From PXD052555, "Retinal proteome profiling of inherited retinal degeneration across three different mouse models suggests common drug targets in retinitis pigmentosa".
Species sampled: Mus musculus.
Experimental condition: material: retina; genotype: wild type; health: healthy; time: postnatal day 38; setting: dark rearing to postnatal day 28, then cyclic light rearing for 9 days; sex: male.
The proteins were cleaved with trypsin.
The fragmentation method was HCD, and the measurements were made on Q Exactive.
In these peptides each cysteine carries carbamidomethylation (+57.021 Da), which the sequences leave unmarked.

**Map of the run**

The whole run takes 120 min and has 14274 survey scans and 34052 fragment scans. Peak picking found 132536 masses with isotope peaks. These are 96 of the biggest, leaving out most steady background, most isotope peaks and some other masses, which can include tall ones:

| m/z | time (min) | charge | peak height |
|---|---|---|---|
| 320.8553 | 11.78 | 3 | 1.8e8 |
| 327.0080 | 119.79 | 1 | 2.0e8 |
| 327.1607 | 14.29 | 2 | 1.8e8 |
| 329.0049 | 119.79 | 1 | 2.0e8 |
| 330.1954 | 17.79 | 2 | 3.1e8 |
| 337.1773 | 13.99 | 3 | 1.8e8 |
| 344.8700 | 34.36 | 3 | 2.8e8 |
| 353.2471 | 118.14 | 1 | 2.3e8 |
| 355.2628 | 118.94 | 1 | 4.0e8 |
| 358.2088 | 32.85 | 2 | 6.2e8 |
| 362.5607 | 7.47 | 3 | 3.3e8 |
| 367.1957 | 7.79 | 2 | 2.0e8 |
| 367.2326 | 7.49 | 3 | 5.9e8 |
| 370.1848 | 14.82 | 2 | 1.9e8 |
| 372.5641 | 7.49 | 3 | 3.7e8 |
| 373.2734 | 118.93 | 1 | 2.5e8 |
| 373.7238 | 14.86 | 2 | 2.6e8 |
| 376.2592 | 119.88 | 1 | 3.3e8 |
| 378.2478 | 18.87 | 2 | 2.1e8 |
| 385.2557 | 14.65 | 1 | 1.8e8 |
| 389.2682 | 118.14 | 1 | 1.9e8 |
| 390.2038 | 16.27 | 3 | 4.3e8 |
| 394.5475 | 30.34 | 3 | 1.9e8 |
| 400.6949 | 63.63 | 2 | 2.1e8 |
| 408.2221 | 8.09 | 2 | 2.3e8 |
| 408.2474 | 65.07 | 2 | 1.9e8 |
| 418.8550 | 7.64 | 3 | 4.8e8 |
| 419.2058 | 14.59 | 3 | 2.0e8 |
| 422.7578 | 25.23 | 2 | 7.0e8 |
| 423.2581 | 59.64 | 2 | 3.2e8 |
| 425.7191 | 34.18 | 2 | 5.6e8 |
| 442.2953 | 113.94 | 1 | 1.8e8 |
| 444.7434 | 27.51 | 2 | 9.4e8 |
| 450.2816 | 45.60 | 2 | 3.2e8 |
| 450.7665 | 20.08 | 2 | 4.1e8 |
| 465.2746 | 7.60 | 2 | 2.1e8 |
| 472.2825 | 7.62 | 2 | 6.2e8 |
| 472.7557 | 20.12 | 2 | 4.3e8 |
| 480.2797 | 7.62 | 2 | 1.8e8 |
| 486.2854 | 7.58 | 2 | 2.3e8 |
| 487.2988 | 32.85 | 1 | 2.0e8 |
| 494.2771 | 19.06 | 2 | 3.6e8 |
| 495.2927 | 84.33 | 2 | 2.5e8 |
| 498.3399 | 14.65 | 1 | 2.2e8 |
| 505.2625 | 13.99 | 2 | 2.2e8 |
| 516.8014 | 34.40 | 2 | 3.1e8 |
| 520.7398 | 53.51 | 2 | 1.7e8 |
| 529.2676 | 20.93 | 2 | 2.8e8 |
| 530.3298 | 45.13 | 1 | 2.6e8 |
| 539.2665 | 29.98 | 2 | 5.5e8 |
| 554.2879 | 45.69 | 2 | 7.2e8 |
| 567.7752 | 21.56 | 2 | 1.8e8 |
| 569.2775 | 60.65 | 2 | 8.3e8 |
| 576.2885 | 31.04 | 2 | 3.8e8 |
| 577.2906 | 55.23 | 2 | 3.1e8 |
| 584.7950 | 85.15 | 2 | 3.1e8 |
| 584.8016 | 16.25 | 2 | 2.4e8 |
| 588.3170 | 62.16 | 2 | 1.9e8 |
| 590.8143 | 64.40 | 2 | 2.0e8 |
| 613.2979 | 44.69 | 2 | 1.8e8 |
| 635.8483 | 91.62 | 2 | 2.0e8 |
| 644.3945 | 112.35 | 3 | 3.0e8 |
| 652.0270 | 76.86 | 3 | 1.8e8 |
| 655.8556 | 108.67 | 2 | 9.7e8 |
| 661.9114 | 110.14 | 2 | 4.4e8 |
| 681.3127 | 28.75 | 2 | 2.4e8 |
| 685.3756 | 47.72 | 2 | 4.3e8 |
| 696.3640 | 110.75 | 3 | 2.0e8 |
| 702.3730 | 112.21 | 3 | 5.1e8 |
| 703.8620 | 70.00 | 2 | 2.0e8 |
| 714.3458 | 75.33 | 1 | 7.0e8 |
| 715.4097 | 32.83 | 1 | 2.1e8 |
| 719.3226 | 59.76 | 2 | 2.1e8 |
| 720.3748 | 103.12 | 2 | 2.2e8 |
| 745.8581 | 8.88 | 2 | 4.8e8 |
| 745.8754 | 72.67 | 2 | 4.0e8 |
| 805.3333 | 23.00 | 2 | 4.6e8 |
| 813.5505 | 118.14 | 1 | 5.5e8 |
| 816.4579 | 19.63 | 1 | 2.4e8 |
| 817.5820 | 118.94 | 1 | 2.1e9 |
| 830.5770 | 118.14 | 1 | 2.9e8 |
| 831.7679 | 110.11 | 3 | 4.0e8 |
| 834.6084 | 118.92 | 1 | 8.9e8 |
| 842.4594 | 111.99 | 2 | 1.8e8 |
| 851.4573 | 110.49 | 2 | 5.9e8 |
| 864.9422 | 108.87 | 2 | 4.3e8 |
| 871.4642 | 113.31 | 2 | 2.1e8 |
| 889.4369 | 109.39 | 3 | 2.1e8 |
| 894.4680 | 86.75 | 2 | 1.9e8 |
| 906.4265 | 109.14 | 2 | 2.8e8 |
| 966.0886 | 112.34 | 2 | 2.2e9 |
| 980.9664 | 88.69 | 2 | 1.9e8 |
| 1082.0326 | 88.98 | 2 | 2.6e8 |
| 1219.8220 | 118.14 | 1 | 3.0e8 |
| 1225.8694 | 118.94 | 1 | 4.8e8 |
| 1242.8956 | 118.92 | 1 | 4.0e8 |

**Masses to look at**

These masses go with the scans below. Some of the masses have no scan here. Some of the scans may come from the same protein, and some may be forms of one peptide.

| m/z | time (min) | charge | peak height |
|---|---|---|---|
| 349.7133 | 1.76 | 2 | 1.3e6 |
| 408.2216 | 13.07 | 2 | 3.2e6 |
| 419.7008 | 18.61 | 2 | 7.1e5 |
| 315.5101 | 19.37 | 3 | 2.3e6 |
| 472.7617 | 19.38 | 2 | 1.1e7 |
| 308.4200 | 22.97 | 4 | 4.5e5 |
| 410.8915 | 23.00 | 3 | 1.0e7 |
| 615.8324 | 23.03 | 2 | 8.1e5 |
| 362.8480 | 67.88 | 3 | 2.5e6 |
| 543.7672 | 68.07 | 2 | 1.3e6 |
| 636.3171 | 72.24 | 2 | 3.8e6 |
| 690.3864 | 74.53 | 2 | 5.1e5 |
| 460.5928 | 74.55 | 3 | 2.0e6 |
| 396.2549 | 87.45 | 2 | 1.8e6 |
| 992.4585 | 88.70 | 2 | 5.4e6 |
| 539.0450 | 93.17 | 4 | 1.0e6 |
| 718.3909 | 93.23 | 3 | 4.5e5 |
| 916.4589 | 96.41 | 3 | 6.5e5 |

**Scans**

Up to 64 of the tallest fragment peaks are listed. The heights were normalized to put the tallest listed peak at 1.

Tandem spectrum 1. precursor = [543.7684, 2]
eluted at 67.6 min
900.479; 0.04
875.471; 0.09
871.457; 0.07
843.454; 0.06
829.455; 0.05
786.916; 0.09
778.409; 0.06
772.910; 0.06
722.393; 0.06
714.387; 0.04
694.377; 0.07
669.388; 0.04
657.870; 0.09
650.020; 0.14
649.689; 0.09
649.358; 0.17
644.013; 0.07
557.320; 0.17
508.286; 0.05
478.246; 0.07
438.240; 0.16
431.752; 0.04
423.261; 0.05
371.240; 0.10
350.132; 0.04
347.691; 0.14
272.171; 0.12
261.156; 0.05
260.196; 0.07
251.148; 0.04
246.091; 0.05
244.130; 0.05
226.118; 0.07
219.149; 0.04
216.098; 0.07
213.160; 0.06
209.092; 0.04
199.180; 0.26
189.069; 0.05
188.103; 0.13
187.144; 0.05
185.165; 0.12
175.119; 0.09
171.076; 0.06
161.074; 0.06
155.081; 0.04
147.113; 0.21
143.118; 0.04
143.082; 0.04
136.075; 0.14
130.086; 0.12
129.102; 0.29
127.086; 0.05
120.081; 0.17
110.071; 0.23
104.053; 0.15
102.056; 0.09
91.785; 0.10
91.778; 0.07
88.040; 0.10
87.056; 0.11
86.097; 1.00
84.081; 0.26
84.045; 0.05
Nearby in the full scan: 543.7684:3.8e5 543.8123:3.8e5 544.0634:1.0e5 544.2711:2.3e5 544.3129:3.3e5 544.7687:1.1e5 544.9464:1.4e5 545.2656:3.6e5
Possible peptides:
  MGGFHWVPR	almost certain
Protein: Transcription elongation factor A protein-like 3 (Tceal3, Q8R0A5) (or a close relative)
Explained peaks: 104.053: imm(M); 110.071: imm(H); 120.081: imm(F); 161.074: a2; 175.119: y1; 189.069: b2; 246.091: b3; 272.171: y2; 347.691: y5²⁺; 371.240: y3; 478.246: y8²⁺; 557.320: y4; 694.377: y5

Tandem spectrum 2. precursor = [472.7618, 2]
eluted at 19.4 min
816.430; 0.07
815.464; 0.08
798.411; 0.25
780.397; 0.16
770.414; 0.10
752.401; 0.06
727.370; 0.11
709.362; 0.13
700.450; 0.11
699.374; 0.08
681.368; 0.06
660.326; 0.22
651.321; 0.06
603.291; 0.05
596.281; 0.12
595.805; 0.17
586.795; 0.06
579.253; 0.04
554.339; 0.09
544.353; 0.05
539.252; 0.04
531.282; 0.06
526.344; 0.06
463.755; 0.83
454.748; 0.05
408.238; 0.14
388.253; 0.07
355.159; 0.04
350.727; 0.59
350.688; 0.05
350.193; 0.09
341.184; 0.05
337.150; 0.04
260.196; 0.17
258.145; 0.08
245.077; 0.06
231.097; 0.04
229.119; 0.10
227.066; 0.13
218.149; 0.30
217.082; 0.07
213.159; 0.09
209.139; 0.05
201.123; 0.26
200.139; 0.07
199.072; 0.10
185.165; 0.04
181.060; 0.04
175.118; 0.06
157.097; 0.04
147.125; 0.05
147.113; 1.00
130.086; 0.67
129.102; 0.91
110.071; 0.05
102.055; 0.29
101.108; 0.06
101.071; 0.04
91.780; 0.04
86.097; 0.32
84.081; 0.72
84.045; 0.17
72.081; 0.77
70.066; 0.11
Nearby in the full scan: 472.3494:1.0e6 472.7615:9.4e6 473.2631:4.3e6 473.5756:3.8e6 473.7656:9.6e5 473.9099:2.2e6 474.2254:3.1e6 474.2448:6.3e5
Possible peptides:
  EDGVRGLAK	almost certain
Protein: Solute carrier family 25 member 3 (Slc25a3, Q8VEM8)
Explained peaks: 72.081: imm(V); 84.045: imm(E-H2O); 84.081: imm(K-NH3); 86.097: imm(L/I); 101.108: imm(K); 102.055: a1; 129.102: y1-H2O; 130.086: y1-NH3; 147.113: y1; 157.097: int. GV; 200.139: y2-H2O; 201.123: y2-NH3; 217.082: a2; 218.149: y2; 227.066: b2-H2O; 245.077: b2; 350.727: y7²⁺; 388.253: y4; 408.238: y8²⁺; 463.755: prec-H2O²⁺; 539.252: b5-H2O; 544.353: y5; 596.281: b6-H2O; 699.374: a7; 700.450: y7; 709.362: b7-H2O; 727.370: b7; 770.414: a8; 780.397: b8-H2O; 798.411: b8; 815.464: y8

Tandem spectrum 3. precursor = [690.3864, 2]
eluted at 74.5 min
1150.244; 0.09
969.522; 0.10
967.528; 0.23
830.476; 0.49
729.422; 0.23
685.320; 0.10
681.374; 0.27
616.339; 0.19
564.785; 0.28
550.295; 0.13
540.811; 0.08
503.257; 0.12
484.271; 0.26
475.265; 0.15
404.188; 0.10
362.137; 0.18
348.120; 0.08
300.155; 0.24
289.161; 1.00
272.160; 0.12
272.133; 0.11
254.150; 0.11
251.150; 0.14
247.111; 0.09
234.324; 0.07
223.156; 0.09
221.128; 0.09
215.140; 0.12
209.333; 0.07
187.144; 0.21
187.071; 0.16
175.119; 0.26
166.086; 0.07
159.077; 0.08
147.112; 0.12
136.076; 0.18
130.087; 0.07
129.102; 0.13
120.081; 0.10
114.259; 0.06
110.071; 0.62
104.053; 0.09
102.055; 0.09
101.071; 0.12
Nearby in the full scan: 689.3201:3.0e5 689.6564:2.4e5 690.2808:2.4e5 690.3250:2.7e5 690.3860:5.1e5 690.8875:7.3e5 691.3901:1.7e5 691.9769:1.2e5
Possible peptides:
  EGIIHTLIVDNR	almost certain
Protein: Fas apoptotic inhibitory molecule 1 (Faim, Q9WUD8)
Explained peaks: 102.055: a1; 110.071: imm(H); 159.077: a2; 175.119: y1; 187.071: b2; 187.144: int. TL-CO; 215.140: int. TL; 223.156: int. IH-CO; 251.150: int. IH; 272.133: y2-NH3; 272.160: a3; 289.161: y2; 300.155: b3; 404.188: y3; 475.265: y8-H2O²⁺; 484.271: y8²⁺; 503.257: y4; 540.811: y9²⁺; 550.295: b5; 616.339: y5; 681.374: prec-H2O²⁺; 729.422: y6; 830.476: y7; 967.528: y8

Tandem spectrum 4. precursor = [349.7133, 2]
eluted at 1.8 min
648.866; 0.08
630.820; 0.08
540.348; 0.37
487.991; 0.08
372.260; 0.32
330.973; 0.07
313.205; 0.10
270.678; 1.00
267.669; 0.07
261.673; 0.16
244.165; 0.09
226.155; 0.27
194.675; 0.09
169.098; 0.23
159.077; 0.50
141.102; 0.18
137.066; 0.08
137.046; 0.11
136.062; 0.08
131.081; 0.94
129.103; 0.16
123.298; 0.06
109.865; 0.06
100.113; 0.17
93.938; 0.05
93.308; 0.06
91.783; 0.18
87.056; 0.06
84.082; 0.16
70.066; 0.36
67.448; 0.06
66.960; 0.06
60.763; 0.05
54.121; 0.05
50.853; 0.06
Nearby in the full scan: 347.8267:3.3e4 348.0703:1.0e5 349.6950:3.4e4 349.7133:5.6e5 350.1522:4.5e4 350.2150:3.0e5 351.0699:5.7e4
Possible peptides:
  SAPAPKK	less likely
Protein: Histone H2B type 1-F/J/L (H2bc7, P10853) (or a close relative), if the peptide is right
Explained peaks: 70.066: imm(P); 84.082: imm(K-NH3); 129.103: y1-H2O; 131.081: a2; 141.102: int. AP-CO; 159.077: b2; 169.098: int. AP; 226.155: int. PK; 270.678: y5²⁺; 372.260: y3; 540.348: y5

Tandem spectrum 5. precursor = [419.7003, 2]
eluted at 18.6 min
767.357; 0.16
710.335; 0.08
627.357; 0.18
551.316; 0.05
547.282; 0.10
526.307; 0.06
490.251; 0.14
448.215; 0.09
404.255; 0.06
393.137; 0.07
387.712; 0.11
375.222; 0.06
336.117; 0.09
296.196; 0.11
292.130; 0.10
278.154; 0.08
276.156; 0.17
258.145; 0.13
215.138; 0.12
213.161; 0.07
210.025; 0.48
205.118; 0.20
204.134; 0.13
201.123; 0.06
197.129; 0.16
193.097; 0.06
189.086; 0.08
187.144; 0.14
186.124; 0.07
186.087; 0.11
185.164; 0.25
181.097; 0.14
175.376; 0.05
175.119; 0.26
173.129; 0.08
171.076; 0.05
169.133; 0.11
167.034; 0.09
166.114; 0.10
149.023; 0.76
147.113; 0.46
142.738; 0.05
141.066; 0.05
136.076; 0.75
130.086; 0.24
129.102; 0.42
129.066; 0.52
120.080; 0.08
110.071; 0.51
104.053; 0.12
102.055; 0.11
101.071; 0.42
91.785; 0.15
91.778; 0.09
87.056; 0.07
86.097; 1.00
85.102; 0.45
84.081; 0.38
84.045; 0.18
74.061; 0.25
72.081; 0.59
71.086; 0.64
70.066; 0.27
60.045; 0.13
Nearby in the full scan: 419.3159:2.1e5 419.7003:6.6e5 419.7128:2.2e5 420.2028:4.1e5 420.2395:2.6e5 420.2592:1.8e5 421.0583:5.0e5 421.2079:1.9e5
Possible peptides:
  AGGYDVEK	almost certain
Protein: Histone H1.5 (H1-5, P43276)
Explained peaks: 72.081: imm(V); 84.045: imm(E-H2O); 84.081: imm(K-NH3); 101.071: a2; 102.055: imm(E); 129.066: b2; 129.102: y1-H2O; 130.086: y1-NH3; 136.076: imm(Y); 147.113: y1; 186.087: b3; 258.145: y2-H2O; 276.156: y2; 336.117: int. GYD; 375.222: y3; 490.251: y4; 710.335: y6; 767.357: y7

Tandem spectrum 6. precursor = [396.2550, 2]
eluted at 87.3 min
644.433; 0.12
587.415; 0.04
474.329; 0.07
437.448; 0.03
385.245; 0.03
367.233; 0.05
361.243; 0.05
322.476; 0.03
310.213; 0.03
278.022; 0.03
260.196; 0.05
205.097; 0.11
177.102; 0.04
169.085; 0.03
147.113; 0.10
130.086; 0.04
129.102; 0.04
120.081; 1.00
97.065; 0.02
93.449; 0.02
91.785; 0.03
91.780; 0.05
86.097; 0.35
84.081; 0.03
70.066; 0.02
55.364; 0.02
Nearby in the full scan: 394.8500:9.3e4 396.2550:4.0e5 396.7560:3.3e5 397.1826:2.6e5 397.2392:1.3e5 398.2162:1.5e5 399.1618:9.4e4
Possible peptides:
  FGILTLK	almost certain
Protein: Leukocyte surface antigen CD47 (Cd47, A0A2R8W6P0)
Explained peaks: 84.081: imm(K-NH3); 86.097: imm(L/I); 120.081: imm(F); 129.102: y1-H2O; 130.086: y1-NH3; 147.113: y1; 177.102: a2; 205.097: b2; 260.196: y2; 361.243: y3; 385.245: int. GILT; 474.329: y4; 587.415: y5; 644.433: y6

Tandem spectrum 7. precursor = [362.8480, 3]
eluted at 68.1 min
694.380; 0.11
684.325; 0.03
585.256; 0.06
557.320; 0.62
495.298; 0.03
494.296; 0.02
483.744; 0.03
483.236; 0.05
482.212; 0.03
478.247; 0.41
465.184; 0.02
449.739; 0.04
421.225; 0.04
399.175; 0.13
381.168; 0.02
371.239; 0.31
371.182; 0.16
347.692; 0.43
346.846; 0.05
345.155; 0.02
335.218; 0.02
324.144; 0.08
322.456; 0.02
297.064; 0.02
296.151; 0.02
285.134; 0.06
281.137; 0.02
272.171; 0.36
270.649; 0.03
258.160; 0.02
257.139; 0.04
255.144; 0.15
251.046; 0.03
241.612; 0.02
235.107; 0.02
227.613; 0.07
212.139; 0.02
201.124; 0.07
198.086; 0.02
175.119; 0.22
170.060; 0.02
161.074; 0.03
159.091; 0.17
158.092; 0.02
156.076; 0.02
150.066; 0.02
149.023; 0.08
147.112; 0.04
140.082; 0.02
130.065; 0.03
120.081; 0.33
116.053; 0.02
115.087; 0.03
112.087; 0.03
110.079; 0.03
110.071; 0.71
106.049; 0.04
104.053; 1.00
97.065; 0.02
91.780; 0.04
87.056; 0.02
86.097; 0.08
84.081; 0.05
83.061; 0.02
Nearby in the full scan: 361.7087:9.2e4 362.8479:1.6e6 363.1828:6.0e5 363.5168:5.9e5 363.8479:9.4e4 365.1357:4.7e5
The same neutral mass as scan 1, at another charge and at about the same time. Recurring here: scan 1's y1, y2, y3, y4, y5, y5²⁺ and y8²⁺.
Possible peptides:
  MGGFHWVPR	almost certain
Protein: Transcription elongation factor A protein-like 3 (Tceal3, Q8R0A5) (or a close relative)
Explained peaks: 104.053: imm(M); 110.071: imm(H); 112.087: imm(R-NH3); 120.081: imm(F); 158.092: y1-NH3; 159.091: imm(W); 161.074: a2; 175.119: y1; 255.144: y2-NH3; 257.139: int. FH-CO; 270.649: y4-NH3²⁺; 272.171: y2; 285.134: int. FH; 296.151: int. HW-CO; 324.144: int. HW; 347.692: y5²⁺; 371.239: y3; 399.175: int. GGFH; 421.225: y6²⁺; 449.739: y7²⁺; 478.247: y8²⁺; 557.320: y4; 694.380: y5

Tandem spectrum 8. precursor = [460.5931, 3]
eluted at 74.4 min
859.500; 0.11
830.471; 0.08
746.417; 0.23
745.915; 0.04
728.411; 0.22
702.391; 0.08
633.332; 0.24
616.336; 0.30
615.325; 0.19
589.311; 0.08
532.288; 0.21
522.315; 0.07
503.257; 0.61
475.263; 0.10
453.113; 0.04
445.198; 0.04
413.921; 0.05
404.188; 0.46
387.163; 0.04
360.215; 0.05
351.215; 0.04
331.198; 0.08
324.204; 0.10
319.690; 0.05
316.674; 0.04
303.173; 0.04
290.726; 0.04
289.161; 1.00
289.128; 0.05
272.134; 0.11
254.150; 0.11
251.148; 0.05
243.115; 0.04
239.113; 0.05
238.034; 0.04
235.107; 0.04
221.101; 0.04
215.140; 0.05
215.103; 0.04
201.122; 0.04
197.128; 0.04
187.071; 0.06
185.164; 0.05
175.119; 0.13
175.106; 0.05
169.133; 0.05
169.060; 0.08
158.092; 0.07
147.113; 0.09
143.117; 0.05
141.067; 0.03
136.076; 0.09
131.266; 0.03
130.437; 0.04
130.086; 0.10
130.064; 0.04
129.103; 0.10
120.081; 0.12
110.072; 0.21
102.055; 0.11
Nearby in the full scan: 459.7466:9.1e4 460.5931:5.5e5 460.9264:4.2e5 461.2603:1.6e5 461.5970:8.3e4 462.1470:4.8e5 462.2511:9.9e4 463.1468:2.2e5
Same neutral mass as scan 3, in a different charge state and at about the same time. Shared peaks include that scan's b2, y1, y2, y3, y4, y5 and y7.
Possible peptides:
  EGIIHTLIVDNR	almost certain
Protein: Fas apoptotic inhibitory molecule 1 (Faim, Q9WUD8)
Explained peaks: 102.055: a1; 110.072: imm(H); 158.092: y1-NH3; 169.060: b2-H2O; 175.119: y1; 187.071: b2; 197.128: int. TL-H2O; 215.103: int. VD; 215.140: int. TL; 221.101: int. HT-H2O; 239.113: int. HT; 251.148: int. IH; 272.134: y2-NH3; 289.161: y2; 387.163: y3-NH3; 404.188: y3; 475.263: y8-H2O²⁺; 503.257: y4; 532.288: b5-H2O; 616.336: y5; 633.332: b6-H2O; 746.417: b7-H2O; 830.471: y7; 859.500: b8-H2O

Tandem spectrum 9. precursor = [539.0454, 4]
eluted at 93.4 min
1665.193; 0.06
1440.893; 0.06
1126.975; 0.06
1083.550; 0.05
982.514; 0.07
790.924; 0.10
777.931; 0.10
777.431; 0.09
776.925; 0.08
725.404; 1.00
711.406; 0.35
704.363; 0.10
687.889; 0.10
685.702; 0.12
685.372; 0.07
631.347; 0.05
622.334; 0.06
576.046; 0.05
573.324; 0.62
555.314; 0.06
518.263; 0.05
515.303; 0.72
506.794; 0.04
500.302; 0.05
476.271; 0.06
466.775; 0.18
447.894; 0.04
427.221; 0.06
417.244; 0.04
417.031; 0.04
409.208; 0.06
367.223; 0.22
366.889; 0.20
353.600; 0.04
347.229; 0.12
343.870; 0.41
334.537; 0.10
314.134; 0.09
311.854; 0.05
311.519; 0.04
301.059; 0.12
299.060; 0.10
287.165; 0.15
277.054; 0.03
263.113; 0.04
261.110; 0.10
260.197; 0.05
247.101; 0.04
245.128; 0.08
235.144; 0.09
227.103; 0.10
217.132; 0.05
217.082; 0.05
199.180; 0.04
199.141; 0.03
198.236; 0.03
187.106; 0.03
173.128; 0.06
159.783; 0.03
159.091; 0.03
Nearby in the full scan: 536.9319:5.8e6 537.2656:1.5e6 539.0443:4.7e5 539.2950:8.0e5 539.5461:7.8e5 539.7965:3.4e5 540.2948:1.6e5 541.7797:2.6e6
Possible peptides:
  VYFRLPRPPPPEMPESLK	highly likely
Protein: Solute carrier family 25 member 3 (Slc25a3, Q8VEM8)
Explained peaks: 217.082: int. ES; 227.103: int. PE; 235.144: a2; 245.128: b2-H2O; 260.197: y2; 287.165: y5²⁺; 311.519: b7³⁺; 311.854: b7³⁺ 13C; 314.134: int. PES; 343.870: b8³⁺; 347.229: y3; 427.221: int. PESL; 466.775: b7²⁺; 476.271: y4; 506.794: b8-NH3²⁺; 515.303: b8²⁺; 518.263: int. PPPPE; 555.314: y5-H2O; 573.324: y5; 685.372: y17³⁺; 685.702: y17³⁺ 13C; 704.363: y6; 725.404: b12²⁺; 790.924: b13²⁺

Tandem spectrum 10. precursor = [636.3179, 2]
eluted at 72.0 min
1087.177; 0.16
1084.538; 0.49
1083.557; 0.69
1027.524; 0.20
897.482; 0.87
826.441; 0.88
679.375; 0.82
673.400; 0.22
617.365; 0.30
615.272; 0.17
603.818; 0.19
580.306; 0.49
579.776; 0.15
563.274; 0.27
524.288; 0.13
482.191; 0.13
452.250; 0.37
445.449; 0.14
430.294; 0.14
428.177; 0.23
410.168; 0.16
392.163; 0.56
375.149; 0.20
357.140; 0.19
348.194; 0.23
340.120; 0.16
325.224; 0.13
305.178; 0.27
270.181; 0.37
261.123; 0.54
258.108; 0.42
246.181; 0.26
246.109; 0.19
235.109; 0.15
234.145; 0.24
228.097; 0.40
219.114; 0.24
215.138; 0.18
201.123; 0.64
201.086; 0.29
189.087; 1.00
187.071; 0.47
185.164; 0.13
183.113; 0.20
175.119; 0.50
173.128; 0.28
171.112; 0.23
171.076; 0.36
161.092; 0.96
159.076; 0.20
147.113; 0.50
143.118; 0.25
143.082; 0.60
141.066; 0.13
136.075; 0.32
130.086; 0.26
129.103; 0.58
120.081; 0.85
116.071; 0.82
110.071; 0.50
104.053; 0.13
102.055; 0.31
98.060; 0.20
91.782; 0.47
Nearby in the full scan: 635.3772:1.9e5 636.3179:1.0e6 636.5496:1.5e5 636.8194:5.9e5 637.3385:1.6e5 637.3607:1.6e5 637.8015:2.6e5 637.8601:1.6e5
Possible peptides:
  STGEAFVQFASK	almost certain
Protein: Heterogeneous nuclear ribonucleoprotein H3 (Hnrnph3, D3Z3N4)
Explained peaks: 102.055: imm(E); 120.081: imm(F); 129.103: y1-H2O; 130.086: y1-NH3; 141.066: int. TG-H2O; 147.113: y1; 159.076: int. TG; 161.092: a2; 171.076: b2-H2O; 187.071: int. GE; 189.087: b2; 201.086: int. EA; 219.114: int. AF; 228.097: b3-H2O; 234.145: y2; 246.109: b3; 258.108: int. GEA; 305.178: y3; 357.140: b4-H2O; 375.149: b4; 428.177: b5-H2O; 452.250: y4; 563.274: y5-NH3; 580.306: y5; 679.375: y6; 826.441: y7; 897.482: y8; 1083.557: y10

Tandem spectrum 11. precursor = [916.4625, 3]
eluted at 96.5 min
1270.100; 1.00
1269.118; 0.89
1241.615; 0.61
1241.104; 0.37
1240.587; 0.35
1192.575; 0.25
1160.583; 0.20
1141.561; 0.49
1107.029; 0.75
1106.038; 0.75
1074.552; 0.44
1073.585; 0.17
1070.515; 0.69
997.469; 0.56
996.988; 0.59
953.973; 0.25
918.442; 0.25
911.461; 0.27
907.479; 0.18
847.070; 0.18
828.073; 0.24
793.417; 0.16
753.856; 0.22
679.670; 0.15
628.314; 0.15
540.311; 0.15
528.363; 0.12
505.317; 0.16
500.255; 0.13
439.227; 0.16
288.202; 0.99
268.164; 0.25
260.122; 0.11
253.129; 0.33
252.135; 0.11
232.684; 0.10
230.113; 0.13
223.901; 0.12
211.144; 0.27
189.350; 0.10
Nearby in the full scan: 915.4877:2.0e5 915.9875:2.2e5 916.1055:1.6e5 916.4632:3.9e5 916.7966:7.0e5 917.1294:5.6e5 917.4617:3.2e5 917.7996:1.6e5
Possible peptides:
  PLGPTAAFSASQIPSEREDVQYDLR	highly likely
Protein: Phosphatidylinositol 4-phosphate 5-kinase type-1 gamma (Pip5k1c, O70161)
Explained peaks: 211.144: b2; 268.164: b3; 288.202: y2; 753.856: y12²⁺; 793.417: y6; 911.461: b18-H2O²⁺; 996.988: y17²⁺; 1070.515: y18²⁺; 1106.038: y19²⁺; 1141.561: y20²⁺; 1240.587: y22²⁺; 1269.118: y23²⁺

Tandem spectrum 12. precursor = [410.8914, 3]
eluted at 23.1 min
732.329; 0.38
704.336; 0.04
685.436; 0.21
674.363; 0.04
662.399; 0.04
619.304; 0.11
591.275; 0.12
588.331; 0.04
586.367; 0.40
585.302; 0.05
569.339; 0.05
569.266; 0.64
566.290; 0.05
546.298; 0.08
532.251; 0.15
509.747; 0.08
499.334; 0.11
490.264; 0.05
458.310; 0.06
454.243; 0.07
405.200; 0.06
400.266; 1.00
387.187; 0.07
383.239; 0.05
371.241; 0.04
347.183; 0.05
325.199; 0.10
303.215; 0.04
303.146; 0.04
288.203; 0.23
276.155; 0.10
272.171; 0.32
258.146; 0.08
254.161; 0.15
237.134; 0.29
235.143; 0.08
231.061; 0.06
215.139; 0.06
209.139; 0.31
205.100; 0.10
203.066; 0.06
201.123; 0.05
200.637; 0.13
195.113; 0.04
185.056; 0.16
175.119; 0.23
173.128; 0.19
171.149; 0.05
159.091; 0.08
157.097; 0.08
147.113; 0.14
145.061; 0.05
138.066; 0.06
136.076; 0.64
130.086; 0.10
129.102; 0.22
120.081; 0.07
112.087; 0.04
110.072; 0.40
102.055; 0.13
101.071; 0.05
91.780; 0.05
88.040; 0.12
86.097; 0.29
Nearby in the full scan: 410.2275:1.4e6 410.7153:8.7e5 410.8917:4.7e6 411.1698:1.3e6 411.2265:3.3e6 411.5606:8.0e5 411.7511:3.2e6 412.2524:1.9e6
Possible peptides:
  RPAEDYVPRK	almost certain
Protein: Transcription elongation factor A protein-like 3 (Tceal3, Q8R0A5) (or a close relative)
Explained peaks: 88.040: imm(D); 102.055: imm(E); 112.087: imm(R-NH3); 129.102: y1-H2O; 130.086: y1-NH3; 136.076: imm(Y); 147.113: y1; 200.637: y3²⁺; 237.134: b2-NH3; 254.161: b2; 303.215: y2; 325.199: b3; 383.239: y3-NH3; 400.266: y3; 454.243: b4; 499.334: y4; 569.266: b5; 662.399: y5; 704.336: a6; 732.329: b6

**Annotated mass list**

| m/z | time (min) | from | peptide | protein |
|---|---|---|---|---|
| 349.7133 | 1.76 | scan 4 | SAPAPKK (only a guess) | H2bc7 (or a close relative), if the peptide is right |
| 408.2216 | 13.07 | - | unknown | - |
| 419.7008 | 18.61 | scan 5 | AGGYDVEK | H1-5 |
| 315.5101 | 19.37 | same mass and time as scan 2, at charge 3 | EDGVRGLAK | Slc25a3 |
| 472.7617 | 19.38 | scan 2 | EDGVRGLAK | Slc25a3 |
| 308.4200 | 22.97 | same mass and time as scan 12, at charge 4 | RPAEDYVPRK | Tceal3 (or a close relative) |
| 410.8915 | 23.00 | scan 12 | RPAEDYVPRK | Tceal3 (or a close relative) |
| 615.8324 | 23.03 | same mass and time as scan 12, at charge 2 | RPAEDYVPRK | Tceal3 (or a close relative) |
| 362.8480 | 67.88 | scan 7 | MGGFHWVPR | Tceal3 (or a close relative) |
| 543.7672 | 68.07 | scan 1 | MGGFHWVPR | Tceal3 (or a close relative) |
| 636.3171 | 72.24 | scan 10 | STGEAFVQFASK | Hnrnph3 |
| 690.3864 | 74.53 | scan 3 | EGIIHTLIVDNR | Faim |
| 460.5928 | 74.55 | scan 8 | EGIIHTLIVDNR | Faim |
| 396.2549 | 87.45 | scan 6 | FGILTLK | Cd47 |
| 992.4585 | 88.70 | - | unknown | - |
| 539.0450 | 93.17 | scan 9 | VYFRLPRPPPPEMPESLK | Slc25a3 |
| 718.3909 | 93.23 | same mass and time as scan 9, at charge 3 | VYFRLPRPPPPEMPESLK | Slc25a3 |
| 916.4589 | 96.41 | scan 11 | PLGPTAAFSASQIPSEREDVQYDLR | Pip5k1c |

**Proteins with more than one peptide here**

- Scans 1, 7 and 12: 2 peptides of Transcription elongation factor A protein-like 3 (Tceal3, Q8R0A5). These scans cover residues 99-108 and 158-166 of its 200 residues. Each could also come from a close relative.
- Scans 2 and 9: 2 peptides of Solute carrier family 25 member 3 (Slc25a3, Q8VEM8). These scans cover residues 108-116 and 333-350 of its 357 residues.